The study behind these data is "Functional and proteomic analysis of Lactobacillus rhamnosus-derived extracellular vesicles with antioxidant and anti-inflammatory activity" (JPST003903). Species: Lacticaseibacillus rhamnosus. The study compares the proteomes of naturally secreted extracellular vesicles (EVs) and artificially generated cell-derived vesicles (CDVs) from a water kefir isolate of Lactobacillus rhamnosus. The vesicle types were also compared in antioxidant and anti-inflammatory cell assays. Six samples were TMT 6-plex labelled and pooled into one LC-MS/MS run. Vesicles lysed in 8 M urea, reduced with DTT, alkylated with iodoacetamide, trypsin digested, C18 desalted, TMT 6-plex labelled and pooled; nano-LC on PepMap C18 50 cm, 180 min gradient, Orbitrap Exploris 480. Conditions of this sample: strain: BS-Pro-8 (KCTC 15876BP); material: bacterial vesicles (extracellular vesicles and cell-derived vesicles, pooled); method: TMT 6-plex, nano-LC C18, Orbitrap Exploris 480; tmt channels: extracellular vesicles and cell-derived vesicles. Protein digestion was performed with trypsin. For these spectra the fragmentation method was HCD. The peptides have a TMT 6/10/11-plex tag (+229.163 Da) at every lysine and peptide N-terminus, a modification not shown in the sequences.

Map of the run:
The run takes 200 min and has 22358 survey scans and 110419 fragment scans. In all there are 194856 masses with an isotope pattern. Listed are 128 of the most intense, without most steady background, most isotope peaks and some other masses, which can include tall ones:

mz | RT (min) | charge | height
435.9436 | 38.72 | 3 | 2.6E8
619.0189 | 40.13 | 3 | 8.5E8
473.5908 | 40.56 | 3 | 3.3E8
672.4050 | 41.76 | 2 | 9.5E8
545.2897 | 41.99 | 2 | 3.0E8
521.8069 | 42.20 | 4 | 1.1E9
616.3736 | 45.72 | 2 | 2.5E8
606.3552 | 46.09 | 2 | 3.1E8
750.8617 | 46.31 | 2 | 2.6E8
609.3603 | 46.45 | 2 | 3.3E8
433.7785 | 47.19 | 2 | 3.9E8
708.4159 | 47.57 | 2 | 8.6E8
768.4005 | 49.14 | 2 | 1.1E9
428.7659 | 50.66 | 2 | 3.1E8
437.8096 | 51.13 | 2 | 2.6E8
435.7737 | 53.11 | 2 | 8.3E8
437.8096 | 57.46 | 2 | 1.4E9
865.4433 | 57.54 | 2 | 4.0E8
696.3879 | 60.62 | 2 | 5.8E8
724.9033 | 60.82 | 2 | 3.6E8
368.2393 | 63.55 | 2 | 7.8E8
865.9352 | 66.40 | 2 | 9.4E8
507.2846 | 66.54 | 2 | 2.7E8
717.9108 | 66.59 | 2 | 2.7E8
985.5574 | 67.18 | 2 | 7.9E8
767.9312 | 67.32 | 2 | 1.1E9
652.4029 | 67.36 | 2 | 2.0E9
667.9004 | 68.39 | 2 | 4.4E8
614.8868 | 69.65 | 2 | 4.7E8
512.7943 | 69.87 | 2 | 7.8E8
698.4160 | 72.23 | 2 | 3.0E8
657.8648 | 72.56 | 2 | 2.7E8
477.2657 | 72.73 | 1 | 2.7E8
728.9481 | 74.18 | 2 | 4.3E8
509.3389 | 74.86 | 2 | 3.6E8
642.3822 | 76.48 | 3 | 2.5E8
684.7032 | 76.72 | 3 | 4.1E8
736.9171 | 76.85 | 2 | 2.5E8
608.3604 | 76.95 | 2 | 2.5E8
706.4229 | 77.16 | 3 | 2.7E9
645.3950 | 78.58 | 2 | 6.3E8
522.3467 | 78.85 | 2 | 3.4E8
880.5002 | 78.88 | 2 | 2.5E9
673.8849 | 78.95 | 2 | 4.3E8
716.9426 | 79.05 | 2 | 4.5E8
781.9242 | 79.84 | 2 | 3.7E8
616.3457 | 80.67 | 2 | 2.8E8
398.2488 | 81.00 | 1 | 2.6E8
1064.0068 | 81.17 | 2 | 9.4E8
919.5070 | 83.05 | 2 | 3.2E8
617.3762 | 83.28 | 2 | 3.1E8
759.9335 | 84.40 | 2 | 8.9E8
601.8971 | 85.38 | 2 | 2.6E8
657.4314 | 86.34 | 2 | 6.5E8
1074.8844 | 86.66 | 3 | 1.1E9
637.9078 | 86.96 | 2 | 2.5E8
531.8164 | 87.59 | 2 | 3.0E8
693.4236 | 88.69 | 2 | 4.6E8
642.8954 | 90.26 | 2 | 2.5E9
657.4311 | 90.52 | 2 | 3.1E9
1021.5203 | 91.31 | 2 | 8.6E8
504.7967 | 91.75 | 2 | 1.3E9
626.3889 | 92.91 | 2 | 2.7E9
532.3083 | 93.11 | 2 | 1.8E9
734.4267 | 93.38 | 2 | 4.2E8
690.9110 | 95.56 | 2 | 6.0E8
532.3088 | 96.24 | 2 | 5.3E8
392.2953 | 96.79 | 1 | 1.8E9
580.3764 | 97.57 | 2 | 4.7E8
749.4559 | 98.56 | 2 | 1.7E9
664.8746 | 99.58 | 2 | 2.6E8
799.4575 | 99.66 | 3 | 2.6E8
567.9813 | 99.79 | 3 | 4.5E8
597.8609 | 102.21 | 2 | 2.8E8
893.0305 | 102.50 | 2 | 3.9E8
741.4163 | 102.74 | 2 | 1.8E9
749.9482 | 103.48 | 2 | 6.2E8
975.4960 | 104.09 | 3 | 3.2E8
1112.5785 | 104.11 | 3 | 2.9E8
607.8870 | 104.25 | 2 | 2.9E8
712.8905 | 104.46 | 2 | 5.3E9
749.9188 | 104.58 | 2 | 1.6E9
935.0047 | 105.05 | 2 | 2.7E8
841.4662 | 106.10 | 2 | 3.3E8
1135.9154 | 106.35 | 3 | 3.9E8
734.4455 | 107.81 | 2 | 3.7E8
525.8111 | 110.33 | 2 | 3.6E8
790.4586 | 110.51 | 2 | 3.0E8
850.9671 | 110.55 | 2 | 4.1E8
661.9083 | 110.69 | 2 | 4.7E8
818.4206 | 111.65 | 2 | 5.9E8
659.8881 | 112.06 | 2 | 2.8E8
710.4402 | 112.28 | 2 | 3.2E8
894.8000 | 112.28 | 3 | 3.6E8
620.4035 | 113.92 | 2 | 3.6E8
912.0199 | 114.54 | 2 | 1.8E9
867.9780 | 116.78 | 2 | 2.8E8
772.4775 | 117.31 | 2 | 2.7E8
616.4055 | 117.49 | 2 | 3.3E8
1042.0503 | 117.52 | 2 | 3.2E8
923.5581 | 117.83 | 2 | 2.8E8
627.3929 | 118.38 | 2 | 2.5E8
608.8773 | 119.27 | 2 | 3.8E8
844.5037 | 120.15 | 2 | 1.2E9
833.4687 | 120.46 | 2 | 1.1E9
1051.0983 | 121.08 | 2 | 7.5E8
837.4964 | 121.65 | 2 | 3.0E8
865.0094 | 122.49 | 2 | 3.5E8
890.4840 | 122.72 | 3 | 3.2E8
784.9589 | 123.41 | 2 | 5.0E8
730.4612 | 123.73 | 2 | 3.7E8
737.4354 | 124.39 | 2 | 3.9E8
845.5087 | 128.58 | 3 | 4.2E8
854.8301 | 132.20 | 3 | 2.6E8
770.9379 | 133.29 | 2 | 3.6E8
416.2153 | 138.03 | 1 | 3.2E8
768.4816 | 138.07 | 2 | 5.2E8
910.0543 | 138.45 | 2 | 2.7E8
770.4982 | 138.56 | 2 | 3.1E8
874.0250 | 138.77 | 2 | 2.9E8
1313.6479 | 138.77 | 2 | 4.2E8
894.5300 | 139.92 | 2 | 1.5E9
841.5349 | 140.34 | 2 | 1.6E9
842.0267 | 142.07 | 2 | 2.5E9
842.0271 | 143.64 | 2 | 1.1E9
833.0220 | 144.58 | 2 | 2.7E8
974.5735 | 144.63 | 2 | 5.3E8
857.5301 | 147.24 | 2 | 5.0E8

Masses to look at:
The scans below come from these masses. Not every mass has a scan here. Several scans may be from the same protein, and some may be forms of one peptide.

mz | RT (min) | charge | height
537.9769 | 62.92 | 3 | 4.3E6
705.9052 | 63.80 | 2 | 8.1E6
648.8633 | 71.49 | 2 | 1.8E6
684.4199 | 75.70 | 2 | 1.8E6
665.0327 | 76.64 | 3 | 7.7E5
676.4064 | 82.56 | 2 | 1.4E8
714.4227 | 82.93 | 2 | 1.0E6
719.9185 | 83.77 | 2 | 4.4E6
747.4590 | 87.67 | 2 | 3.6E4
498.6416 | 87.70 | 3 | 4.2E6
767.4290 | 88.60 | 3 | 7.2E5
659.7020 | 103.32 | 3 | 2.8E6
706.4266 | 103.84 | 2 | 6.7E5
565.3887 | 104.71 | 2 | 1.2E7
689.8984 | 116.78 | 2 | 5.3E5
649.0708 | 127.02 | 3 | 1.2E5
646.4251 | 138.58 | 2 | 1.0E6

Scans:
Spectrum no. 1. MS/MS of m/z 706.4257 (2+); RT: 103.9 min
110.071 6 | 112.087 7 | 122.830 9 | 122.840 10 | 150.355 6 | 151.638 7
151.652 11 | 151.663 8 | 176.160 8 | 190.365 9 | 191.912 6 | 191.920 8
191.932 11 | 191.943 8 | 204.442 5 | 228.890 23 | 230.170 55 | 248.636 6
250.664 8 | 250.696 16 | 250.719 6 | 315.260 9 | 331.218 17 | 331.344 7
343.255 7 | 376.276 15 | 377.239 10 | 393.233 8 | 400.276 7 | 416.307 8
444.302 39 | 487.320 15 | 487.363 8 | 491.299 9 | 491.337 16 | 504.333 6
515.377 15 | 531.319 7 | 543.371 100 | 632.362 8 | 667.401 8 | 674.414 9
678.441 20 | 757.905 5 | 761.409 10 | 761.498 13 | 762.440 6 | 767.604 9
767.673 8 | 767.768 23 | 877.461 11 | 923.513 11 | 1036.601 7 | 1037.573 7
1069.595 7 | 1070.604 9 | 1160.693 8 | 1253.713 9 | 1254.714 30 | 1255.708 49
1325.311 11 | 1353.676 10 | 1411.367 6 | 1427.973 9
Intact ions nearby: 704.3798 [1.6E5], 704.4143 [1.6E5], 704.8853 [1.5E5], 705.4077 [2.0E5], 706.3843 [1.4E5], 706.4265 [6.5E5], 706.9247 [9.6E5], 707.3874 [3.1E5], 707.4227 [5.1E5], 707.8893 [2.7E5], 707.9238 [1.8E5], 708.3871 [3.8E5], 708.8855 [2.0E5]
Assignment: IGMTLYQK 90%
From: Gamma-glutamyl-gamma-aminobutyrate hydrolase family protein (CYJ91_11935, A0AAP8IZX0)
Identified fragments:
  230.17 intact tag
  315.26 a1
  343.26 b1
  376.28 y1
  400.28 b2
  504.33 y2
  531.32 b3
  632.36 b4
  667.40 y3
  1069.60 y7

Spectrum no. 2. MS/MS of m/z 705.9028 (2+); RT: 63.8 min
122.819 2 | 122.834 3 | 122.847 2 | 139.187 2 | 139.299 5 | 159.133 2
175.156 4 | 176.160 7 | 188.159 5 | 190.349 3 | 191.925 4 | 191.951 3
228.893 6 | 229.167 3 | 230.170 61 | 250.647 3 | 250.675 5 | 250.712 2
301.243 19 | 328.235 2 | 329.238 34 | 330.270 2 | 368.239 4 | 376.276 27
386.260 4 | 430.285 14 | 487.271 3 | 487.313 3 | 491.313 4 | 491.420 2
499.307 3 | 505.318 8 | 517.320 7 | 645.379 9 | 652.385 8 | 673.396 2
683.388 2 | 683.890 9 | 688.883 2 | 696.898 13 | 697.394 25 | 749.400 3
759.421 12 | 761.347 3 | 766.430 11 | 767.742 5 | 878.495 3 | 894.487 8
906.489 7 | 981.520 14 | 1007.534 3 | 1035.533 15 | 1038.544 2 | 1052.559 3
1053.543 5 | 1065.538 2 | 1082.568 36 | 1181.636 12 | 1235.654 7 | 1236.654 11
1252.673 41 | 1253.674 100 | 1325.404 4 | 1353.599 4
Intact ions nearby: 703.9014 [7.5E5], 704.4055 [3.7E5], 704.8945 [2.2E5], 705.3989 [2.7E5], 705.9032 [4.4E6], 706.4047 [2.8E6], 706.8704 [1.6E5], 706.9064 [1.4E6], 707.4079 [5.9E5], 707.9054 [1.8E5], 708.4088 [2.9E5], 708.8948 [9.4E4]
Assignment: VTSQNFEK 99%
From: ABC transporter permease (CYJ91_08925, A0AAP8LVX2)
Identified fragments:
  230.17 intact tag
  301.24 a1
  329.24 b1
  376.28 y1
  430.29 b2
  487.31 y2-H2O
  499.31 b3-H2O
  505.32 y2
  517.32 b3
  645.38 b4
  652.39 y3
  696.90 parent-H2O 2+
  697.39 parent-NH3 2+
  749.40 y4-NH3
  759.42 b5
  766.43 y4
  878.50 a6
  894.49 y5
  906.49 b6
  981.52 y6
  1007.53 a7
  1035.53 b7
  1065.54 y7-NH3
  1082.57 y7

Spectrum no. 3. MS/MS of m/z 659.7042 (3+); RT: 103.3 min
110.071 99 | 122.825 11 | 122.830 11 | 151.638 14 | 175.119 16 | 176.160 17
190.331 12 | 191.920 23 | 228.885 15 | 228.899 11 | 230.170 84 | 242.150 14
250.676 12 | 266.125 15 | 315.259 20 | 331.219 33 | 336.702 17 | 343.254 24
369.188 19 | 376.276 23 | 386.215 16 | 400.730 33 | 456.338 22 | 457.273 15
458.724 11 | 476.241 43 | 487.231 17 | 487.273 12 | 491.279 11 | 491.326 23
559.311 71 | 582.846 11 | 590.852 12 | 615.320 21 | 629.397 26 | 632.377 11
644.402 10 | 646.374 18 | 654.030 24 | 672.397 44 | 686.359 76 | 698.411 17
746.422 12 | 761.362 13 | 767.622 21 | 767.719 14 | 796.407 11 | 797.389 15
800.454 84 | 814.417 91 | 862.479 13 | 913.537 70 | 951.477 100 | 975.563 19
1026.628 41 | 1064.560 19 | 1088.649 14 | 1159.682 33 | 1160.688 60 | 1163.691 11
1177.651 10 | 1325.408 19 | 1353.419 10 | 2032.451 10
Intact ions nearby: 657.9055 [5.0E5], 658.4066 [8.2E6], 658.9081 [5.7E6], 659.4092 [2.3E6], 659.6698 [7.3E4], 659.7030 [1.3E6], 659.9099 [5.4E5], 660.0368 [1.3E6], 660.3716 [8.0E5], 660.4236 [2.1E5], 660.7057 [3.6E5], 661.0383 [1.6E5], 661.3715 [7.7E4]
Assignment: TPMLQLLHQAQTPNR 99%
From: ABC transporter permease (CYJ91_08925, A0AAP8LVX2)
Identified fragments:
  110.07 H immonium
  175.12 y1
  230.17 intact tag
  242.15 internal LQ
  266.13 internal HQ
  331.22 b1
  369.19 y3-NH3
  386.22 y3
  476.24 y8 2+
  559.31 b3
  615.32 y5
  644.40 a4
  646.37 b9 2+
  654.03 parent-NH3 3+
  672.40 b4
  686.36 y6
  796.41 y7-H2O
  797.39 y7-NH3
  800.45 b5
  814.42 y7
  913.54 b6
  951.48 y8
  1026.63 b7
  1064.56 y9
  1163.69 b8
  1177.65 y10

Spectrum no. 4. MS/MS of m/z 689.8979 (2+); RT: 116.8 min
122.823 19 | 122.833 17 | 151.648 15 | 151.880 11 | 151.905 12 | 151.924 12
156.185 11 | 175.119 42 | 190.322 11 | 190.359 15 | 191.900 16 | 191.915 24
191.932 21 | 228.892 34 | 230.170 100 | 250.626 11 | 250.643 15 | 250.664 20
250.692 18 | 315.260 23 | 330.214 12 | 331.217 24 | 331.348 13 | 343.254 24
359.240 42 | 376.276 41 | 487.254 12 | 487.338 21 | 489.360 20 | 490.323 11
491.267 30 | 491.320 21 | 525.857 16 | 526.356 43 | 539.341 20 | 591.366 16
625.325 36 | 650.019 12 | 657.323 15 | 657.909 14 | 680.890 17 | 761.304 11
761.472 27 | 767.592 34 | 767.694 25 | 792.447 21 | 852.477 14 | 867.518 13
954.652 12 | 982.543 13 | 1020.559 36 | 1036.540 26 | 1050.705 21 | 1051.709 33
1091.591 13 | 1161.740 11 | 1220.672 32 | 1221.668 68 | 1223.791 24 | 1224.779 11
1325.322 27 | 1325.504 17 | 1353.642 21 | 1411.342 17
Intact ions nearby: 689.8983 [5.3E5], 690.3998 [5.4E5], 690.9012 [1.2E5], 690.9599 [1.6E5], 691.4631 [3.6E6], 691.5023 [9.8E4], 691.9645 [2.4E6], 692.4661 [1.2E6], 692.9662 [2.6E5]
Assignment: IFTSNIDALR 99%
From: MurR/RpiR family transcriptional regulator (CYJ91_05155, A0AAP8J160)
Identified fragments:
  175.12 y1
  230.17 intact tag
  315.26 a1
  343.25 b1
  359.24 y3
  490.32 b2
  591.37 b3
  680.89 parent-H2O 2+
  792.45 b5
  1020.56 b7
  1036.54 y9
  1091.59 b8

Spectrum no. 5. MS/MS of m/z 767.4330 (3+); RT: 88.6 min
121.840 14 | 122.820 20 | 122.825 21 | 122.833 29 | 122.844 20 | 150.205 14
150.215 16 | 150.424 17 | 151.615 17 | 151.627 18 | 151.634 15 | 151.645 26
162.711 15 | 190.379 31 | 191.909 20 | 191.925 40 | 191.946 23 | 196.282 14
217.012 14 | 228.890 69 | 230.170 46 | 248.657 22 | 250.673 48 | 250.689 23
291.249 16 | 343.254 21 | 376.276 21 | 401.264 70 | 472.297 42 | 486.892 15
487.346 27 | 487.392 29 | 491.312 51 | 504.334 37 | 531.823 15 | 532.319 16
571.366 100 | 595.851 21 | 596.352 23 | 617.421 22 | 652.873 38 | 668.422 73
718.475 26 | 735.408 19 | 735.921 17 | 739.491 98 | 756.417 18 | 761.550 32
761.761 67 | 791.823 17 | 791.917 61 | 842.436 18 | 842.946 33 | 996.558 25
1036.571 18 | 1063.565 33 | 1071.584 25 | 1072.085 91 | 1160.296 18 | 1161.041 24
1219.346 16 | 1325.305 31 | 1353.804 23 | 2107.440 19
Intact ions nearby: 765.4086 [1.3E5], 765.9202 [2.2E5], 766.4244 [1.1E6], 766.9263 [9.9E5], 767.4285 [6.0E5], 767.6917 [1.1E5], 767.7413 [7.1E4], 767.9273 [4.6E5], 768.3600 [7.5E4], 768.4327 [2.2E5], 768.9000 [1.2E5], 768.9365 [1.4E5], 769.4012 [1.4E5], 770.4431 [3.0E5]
Assignment: VKDFNQNYDTIQK 99%
From: ABC transporter permease (CYJ91_08925, A0AAP8LVX2)
Identified fragments:
  230.17 intact tag
  376.28 y1
  401.26 b3 2+
  504.33 y2
  531.82 b5 2+
  532.32 b5 2+ iso1
  595.85 b6 2+
  596.35 b6 2+ iso1
  617.42 y3
  652.87 b7 2+
  761.76 parent-NH3 3+
  791.92 b9 2+
  842.44 b10 2+
  996.56 y6

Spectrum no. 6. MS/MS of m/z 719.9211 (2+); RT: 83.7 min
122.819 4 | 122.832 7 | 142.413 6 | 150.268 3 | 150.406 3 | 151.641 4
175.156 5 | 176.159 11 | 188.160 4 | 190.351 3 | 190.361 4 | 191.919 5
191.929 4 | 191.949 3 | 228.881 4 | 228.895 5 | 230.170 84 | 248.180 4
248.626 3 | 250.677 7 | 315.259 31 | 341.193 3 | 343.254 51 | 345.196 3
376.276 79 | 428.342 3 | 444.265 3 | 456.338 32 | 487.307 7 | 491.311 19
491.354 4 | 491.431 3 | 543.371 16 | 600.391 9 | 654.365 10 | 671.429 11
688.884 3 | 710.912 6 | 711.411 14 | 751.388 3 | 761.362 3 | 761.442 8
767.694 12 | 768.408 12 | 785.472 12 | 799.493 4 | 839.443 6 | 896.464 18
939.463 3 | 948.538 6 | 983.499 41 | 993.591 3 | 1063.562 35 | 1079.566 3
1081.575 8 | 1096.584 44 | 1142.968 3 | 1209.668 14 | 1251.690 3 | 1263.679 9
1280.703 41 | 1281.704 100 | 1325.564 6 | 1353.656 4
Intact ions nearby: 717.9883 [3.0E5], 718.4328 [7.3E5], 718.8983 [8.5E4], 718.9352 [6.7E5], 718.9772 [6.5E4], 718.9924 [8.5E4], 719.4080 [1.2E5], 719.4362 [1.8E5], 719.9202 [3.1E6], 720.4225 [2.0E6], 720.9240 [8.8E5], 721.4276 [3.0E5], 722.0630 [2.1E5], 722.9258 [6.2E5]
Assignment: ILSGANYDK 99%
From: ABC transporter permease (CYJ91_08925, A0AAP8LVX2)
Identified fragments:
  230.17 intact tag
  315.26 a1
  343.25 b1
  376.28 y1
  428.34 a2
  456.34 b2
  543.37 b3
  600.39 b4
  654.37 y3
  671.43 b5
  710.91 parent-H2O 2+
  711.41 parent-NH3 2+
  751.39 y4-NH3
  768.41 y4
  785.47 b6
  839.44 y5
  896.46 y6
  948.54 b7
  983.50 y7
  1063.56 b8
  1079.57 y8-NH3
  1096.58 y8

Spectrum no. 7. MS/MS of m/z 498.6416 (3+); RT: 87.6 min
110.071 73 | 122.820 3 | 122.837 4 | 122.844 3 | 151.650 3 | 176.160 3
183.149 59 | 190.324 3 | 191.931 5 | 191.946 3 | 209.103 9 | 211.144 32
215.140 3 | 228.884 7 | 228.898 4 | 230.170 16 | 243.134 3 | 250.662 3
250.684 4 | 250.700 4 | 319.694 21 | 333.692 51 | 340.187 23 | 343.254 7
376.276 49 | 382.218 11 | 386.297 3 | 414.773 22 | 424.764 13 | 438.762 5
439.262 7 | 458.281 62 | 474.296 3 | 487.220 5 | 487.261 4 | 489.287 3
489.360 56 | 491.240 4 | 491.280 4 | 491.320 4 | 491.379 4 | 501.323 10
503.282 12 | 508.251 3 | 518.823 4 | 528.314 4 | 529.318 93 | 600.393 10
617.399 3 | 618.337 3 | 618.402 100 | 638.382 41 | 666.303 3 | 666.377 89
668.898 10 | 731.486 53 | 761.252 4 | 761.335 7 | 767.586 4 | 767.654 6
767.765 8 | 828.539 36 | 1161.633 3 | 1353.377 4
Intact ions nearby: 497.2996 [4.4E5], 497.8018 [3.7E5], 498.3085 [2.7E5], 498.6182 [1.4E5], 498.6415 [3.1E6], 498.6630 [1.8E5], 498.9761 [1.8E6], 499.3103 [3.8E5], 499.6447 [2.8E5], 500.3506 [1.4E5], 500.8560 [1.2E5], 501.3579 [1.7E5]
Assignment: LDAHPLEIK 99%
From: ABC transporter permease (CYJ91_08925, A0AAP8LVX2)
Identified fragments:
  110.07 H immonium
  183.15 internal PL-CO
  209.10 internal AH
  211.14 internal PL
  215.14 internal LE-CO
  230.17 intact tag
  243.13 internal LE
  333.69 b4 2+
  340.19 internal PLE
  343.25 b1
  376.28 y1
  382.22 b5 2+
  414.77 y5 2+
  438.76 b6 2+
  458.28 b2
  474.30 y6-H2O 2+
  489.36 y2
  501.32 a3
  503.28 b7 2+
  518.82 y7 2+
  529.32 b3
  600.39 y3-H2O
  618.40 y3
  638.38 a4
  666.38 b4
  731.49 y4
  828.54 y5

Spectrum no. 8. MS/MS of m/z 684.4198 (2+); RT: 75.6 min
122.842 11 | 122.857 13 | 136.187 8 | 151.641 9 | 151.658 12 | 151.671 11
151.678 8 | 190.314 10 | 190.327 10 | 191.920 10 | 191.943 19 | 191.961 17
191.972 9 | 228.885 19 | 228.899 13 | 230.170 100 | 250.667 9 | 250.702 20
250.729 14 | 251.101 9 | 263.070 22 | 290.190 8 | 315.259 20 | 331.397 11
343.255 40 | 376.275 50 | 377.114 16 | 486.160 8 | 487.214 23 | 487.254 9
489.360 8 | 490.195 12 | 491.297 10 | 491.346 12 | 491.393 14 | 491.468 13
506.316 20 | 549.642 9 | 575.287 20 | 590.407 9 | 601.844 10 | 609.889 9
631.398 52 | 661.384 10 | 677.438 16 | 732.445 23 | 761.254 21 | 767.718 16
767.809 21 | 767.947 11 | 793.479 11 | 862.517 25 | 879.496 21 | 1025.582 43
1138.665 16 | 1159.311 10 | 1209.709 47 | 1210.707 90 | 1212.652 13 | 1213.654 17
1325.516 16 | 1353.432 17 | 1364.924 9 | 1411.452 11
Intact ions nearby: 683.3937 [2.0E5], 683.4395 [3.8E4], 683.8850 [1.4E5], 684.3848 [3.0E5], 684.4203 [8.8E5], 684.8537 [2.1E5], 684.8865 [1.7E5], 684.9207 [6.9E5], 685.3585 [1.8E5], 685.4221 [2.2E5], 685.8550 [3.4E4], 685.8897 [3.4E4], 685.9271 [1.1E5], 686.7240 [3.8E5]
Assignment: LYGQSTIK 99%
From: Gamma-glutamyl-gamma-aminobutyrate hydrolase family protein (CYJ91_11935, A0AAP8IZX0)
Identified fragments:
  230.17 intact tag
  315.26 a1
  343.26 b1
  376.28 y1
  489.36 y2
  506.32 b2
  590.41 y3
  677.44 y4
  862.52 y6
  1025.58 y7

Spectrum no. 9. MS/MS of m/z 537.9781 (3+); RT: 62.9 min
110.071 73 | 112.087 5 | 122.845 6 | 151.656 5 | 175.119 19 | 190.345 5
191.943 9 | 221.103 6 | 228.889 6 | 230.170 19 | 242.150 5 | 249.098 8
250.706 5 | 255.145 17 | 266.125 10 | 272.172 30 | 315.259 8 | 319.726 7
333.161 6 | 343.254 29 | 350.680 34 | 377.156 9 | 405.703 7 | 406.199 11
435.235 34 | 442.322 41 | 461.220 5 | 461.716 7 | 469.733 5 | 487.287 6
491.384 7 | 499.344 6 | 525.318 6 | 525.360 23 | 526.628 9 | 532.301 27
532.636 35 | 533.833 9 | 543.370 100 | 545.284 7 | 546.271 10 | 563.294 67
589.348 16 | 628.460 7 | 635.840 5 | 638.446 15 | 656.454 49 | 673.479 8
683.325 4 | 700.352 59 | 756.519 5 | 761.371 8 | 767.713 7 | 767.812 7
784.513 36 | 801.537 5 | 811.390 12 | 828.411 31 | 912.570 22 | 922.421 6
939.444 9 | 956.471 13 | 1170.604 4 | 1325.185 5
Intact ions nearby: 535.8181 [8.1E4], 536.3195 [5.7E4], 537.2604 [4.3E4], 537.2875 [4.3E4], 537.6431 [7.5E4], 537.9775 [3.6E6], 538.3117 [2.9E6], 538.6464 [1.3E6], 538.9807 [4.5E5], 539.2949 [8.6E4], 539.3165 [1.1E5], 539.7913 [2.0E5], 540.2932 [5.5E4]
Assignment: IVTLQQHQYPR 99%
From: ABC transporter permease (CYJ91_08925, A0AAP8LVX2)
Identified fragments:
  110.07 H immonium
  112.09 R-NH3 immonium
  175.12 y1
  230.17 intact tag
  242.15 internal LQ
  255.15 y2-NH3
  266.13 internal QH
  272.17 y2
  315.26 a1
  343.25 b1
  350.68 y5 2+
  406.20 y6-NH3 2+
  435.24 y3
  442.32 b2
  525.32 b7 2+
  525.36 b3-H2O
  532.30 parent-NH3 3+
  532.64 parent-NH3 3+ iso1
  543.37 b3
  545.28 y4-H2O
  546.27 y4-NH3
  563.29 y4
  589.35 b8 2+
  628.46 a4
  638.45 b4-H2O
  656.45 b4
  683.33 y5-NH3
  700.35 y5
  756.52 a5
  784.51 b5
  811.39 y6-NH3
  828.41 y6
  912.57 b6
  939.44 y7-NH3
  956.47 y7
  1170.60 y9

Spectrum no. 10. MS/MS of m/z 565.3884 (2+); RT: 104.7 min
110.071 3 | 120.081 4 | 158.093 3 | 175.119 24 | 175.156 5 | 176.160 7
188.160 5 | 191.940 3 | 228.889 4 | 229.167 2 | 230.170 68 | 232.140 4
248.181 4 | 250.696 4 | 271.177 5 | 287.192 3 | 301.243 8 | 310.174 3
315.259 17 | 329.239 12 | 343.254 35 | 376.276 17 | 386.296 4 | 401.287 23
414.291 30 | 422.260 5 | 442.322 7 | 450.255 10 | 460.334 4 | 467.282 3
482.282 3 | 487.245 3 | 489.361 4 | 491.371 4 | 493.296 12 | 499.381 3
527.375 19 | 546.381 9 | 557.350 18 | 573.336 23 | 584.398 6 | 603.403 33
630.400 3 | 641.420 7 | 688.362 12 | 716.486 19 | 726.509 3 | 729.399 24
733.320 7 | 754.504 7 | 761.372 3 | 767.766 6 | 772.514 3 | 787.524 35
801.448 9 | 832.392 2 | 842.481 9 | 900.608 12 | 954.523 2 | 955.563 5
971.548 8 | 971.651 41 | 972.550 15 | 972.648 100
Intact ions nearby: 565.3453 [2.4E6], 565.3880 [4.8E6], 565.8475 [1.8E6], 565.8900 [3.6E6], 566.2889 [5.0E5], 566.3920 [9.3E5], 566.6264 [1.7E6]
Assignment: LALGGLK 99%
From: ABC transporter permease (CYJ91_08925, A0AAP8LVX2)
Identified fragments:
  230.17 intact tag
  315.26 a1
  343.25 b1
  376.28 y1
  386.30 a2
  414.29 b2
  489.36 y2
  499.38 a3
  527.38 b3
  546.38 y3
  584.40 b4
  603.40 y4
  641.42 b5
  716.49 y5
  726.51 a6
  754.50 b6
  787.52 y6

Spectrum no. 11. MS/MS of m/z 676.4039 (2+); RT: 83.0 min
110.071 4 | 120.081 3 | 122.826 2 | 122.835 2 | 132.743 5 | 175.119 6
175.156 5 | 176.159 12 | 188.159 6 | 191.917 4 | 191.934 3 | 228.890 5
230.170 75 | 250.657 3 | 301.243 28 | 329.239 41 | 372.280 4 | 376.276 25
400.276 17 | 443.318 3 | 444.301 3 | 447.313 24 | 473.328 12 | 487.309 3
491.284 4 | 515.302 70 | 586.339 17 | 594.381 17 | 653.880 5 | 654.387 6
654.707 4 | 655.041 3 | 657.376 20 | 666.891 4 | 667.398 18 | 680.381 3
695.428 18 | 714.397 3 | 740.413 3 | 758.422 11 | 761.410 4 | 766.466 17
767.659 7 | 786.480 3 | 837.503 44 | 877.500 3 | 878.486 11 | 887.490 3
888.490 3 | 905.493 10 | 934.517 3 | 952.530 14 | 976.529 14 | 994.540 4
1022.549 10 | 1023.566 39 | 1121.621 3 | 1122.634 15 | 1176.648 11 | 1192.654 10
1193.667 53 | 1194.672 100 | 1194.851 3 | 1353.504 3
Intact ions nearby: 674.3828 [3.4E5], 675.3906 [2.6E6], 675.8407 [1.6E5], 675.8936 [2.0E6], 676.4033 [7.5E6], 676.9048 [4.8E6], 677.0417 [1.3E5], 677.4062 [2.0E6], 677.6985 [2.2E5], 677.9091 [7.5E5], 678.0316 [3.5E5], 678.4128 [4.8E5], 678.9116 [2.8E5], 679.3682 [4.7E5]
Assignment: VADAATFAK 99%
From: ABC transporter permease (CYJ91_08925, A0AAP8LVX2)
Identified fragments:
  120.08 F immonium
  230.17 intact tag
  301.24 a1
  329.24 b1
  372.28 a2
  376.28 y1
  400.28 b2
  447.31 y2
  487.31 a3
  515.30 b3
  586.34 b4
  594.38 y3
  657.38 b5
  667.40 parent-H2O 2+
  695.43 y4
  740.41 b6-H2O
  758.42 b6
  766.47 y5
  837.50 y6
  877.50 a7
  887.49 b7-H2O
  905.49 b7
  934.52 y7-H2O
  952.53 y7
  976.53 b8
  1023.57 y8

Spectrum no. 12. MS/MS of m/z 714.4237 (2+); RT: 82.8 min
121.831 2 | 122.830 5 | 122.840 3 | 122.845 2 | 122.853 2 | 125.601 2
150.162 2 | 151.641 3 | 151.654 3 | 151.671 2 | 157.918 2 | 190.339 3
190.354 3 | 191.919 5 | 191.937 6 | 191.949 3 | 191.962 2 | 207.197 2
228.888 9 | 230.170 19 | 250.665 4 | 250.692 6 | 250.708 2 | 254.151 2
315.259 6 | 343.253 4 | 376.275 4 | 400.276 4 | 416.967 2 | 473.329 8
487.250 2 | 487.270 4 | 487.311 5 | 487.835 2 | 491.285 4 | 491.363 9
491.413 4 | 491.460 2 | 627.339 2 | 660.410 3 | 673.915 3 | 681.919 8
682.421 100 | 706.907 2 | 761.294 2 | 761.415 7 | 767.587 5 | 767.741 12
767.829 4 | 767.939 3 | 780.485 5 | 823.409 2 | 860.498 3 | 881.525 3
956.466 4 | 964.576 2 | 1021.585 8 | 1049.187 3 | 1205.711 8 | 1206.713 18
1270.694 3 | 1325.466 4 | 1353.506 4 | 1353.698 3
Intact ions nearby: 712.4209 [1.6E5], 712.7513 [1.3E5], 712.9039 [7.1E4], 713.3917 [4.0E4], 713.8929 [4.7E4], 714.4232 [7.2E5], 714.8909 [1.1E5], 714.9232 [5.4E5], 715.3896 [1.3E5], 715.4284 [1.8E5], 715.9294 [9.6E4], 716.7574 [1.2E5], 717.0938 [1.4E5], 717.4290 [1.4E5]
Compared with scan 1, the neutral mass is about 16.00 Da heavier. Shared peaks include that scan's b1, b2 and y1.
Assignment: IGM(ox)TLYQK 90%
From: Gamma-glutamyl-gamma-aminobutyrate hydrolase family protein (CYJ91_11935, A0AAP8IZX0)
Identified fragments:
  230.17 intact tag
  315.26 a1
  343.25 b1
  376.28 y1
  400.28 b2
  487.31 y2-NH3
  682.42 parent-CH4SO 2+
  780.49 y4
  881.53 y5
  1021.59 y7-CH4SO

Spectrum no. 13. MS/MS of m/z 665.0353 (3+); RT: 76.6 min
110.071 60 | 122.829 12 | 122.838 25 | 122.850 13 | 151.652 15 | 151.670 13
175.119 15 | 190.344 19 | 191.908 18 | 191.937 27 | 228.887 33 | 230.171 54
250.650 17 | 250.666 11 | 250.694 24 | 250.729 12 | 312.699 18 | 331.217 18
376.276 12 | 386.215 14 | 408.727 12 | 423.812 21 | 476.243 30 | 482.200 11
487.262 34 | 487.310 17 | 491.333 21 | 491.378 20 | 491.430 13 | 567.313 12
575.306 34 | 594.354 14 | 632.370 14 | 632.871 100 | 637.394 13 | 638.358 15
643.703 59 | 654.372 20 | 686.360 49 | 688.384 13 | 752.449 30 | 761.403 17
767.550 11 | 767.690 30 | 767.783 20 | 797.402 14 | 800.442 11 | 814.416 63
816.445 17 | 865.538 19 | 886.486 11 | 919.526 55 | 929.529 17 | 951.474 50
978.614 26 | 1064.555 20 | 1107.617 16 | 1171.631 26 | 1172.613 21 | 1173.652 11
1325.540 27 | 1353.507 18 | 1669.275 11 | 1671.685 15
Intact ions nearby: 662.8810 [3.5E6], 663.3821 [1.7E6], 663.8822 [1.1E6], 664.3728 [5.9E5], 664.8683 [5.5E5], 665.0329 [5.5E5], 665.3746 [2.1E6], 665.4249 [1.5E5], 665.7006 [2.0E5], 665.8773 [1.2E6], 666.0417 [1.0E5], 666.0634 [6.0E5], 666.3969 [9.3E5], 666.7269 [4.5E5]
Relative to scan 3, this peptide measures about 15.99 Da heavier. The peaks in common include scan 3's b1, y1, y3, y6, y7, y8, y8 2+ and y9. Moved by the same mass, divided by the ion's charge: scan 3's b3 to 575.31, b4 to 688.38, b5 to 816.45, b6 to 929.53, b9 2+ to 654.37.
Assignment: TPM(ox)LQLLHQAQTPNR 99%
From: ABC transporter permease (CYJ91_08925, A0AAP8LVX2)
Identified fragments:
  110.07 H immonium
  175.12 y1
  230.17 intact tag
  331.22 b1
  386.22 y3
  476.24 y8 2+
  487.26 y4
  575.31 b3
  643.70 parent-CH4SO 3+
  654.37 b9 2+
  686.36 y6
  688.38 b4
  752.45 b5-CH4SO
  814.42 y7
  816.45 b5
  865.54 b6-CH4SO
  929.53 b6
  951.47 y8
  978.61 b7-CH4SO
  1064.56 y9

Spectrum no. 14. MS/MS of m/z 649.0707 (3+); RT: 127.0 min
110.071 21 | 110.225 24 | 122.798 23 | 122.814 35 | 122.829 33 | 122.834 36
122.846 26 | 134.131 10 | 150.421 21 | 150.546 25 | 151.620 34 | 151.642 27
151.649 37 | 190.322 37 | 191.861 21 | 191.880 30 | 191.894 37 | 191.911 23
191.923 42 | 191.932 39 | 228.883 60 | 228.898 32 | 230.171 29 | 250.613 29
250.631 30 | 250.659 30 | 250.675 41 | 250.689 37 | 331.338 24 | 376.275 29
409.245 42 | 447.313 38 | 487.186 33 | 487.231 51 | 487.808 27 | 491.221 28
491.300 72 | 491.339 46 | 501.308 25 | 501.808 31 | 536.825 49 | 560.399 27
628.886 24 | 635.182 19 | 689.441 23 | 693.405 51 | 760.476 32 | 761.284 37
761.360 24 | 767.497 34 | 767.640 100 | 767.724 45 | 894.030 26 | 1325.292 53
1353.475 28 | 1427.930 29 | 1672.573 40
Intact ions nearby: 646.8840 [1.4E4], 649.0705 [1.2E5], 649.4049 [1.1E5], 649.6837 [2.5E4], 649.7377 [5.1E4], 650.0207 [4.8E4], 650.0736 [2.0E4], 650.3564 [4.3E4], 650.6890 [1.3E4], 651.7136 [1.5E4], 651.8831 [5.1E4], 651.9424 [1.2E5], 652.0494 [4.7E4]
Assignment: DKDAIALAELAK 99%
From: MurR/RpiR family transcriptional regulator (CYJ91_05155, A0AAP8J160)
Identified fragments:
  230.17 intact tag
  376.28 y1
  409.25 b3 2+
  447.31 y2
  501.31 b5 2+
  501.81 b5 2+ iso1
  536.83 b6 2+
  560.40 y3
  628.89 b8 2+
  689.44 y4
  693.41 b9 2+
  760.48 y5

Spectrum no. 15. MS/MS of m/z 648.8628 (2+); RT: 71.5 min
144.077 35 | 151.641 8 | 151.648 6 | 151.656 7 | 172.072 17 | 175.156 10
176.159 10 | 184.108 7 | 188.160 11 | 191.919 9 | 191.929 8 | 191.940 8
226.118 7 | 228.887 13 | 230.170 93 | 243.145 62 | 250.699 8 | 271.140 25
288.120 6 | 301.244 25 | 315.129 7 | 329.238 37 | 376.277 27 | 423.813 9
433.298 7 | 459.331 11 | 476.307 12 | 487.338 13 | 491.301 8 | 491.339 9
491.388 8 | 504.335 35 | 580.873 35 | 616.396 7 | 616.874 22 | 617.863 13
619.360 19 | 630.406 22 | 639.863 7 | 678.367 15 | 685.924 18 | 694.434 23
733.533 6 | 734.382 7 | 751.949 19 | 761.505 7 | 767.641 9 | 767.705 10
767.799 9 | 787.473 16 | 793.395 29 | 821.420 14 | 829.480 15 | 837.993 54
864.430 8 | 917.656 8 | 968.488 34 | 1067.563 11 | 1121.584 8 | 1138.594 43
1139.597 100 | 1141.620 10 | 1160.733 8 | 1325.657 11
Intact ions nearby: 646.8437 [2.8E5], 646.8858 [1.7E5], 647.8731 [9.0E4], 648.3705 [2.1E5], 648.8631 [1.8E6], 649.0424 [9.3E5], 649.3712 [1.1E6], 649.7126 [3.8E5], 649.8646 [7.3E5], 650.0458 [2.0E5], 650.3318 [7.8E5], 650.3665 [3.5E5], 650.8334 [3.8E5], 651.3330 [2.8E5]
Assignment: VFSDDAGK 99%
From: D-aminoacyl-tRNA deacylase (dtd, A0AAQ2RXE8)
Identified fragments:
  230.17 intact tag
  301.24 a1
  329.24 b1
  376.28 y1
  433.30 y2
  476.31 b2
  504.34 y3
  619.36 y4
  639.86 parent-H2O 2+
  678.37 b4
  734.38 y5
  793.40 b5
  821.42 y6
  864.43 b6
  968.49 y7

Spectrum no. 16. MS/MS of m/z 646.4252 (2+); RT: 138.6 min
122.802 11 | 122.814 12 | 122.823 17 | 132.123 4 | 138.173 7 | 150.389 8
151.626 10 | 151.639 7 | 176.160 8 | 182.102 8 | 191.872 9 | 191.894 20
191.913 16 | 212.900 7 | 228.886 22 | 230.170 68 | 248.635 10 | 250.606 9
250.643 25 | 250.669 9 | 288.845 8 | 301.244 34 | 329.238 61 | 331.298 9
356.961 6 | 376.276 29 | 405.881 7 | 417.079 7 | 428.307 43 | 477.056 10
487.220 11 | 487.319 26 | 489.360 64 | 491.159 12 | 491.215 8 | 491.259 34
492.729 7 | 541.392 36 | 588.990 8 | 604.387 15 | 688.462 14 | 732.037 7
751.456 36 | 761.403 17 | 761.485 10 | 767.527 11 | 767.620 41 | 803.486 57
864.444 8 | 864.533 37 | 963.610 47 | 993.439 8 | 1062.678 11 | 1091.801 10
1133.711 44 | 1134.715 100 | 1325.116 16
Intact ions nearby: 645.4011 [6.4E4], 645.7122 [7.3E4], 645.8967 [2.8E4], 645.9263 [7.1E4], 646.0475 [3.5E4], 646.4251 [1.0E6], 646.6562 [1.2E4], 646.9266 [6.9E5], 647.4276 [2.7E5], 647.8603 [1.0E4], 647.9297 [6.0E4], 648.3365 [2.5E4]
Assignment: VVLFDLK 99%
From: Gluconokinase (gntK, A0AAP8IZQ7)
Identified fragments:
  230.17 intact tag
  301.24 a1
  329.24 b1
  376.28 y1
  428.31 b2
  489.36 y2
  541.39 b3
  604.39 y3
  688.46 b4
  751.46 y4
  803.49 b5
  864.53 y5
  963.61 y6

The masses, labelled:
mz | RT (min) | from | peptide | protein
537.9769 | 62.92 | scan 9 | IVTLQQHQYPR | ABC transporter permease (A0AAP8LVX2)
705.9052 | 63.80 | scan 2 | VTSQNFEK | ABC transporter permease (A0AAP8LVX2)
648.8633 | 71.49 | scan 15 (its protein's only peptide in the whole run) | VFSDDAGK | dtd (rests on one peptide)
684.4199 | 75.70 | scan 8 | LYGQSTIK | Gamma-glutamyl-gamma-aminobutyrate hydrolase family protein (A0AAP8IZX0)
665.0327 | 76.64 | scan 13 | TPM(ox)LQLLHQAQTPNR | ABC transporter permease (A0AAP8LVX2)
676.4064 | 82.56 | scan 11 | VADAATFAK | ABC transporter permease (A0AAP8LVX2)
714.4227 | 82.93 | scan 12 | IGM(ox)TLYQK | Gamma-glutamyl-gamma-aminobutyrate hydrolase family protein (A0AAP8IZX0)
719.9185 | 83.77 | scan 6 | ILSGANYDK | ABC transporter permease (A0AAP8LVX2)
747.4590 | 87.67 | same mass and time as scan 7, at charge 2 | LDAHPLEIK | ABC transporter permease (A0AAP8LVX2)
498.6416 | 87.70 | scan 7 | LDAHPLEIK | ABC transporter permease (A0AAP8LVX2)
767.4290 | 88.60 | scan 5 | VKDFNQNYDTIQK | ABC transporter permease (A0AAP8LVX2)
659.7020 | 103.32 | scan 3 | TPMLQLLHQAQTPNR | ABC transporter permease (A0AAP8LVX2)
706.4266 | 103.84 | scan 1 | IGMTLYQK | Gamma-glutamyl-gamma-aminobutyrate hydrolase family protein (A0AAP8IZX0)
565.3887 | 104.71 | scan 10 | LALGGLK | ABC transporter permease (A0AAP8LVX2)
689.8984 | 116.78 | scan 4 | IFTSNIDALR | MurR/RpiR family transcriptional regulator (A0AAP8J160)
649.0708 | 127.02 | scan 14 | DKDAIALAELAK | MurR/RpiR family transcriptional regulator (A0AAP8J160)
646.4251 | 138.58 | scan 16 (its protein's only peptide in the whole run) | VVLFDLK | gntK (rests on one peptide)

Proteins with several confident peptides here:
- Scans 1, 8 and 12: 2 peptides of Gamma-glutamyl-gamma-aminobutyrate hydrolase family protein (CYJ91_11935, A0AAP8IZX0). These scans cover residues 89-96 and 171-178 of its 250 residues.
- Scans 2, 3, 5, 6, 7, 9, 10, 11 and 13: 8 peptides of ABC transporter permease (CYJ91_08925, A0AAP8LVX2). These scans cover residues 5-11, 178-192, 362-370, 383-390, 413-421, 433-456 and 502-510 of its 602 residues.
- Scans 4 and 14: 2 peptides of MurR/RpiR family transcriptional regulator (CYJ91_05155, A0AAP8J160). These scans cover residues 99-108 and 189-200 of its 280 residues.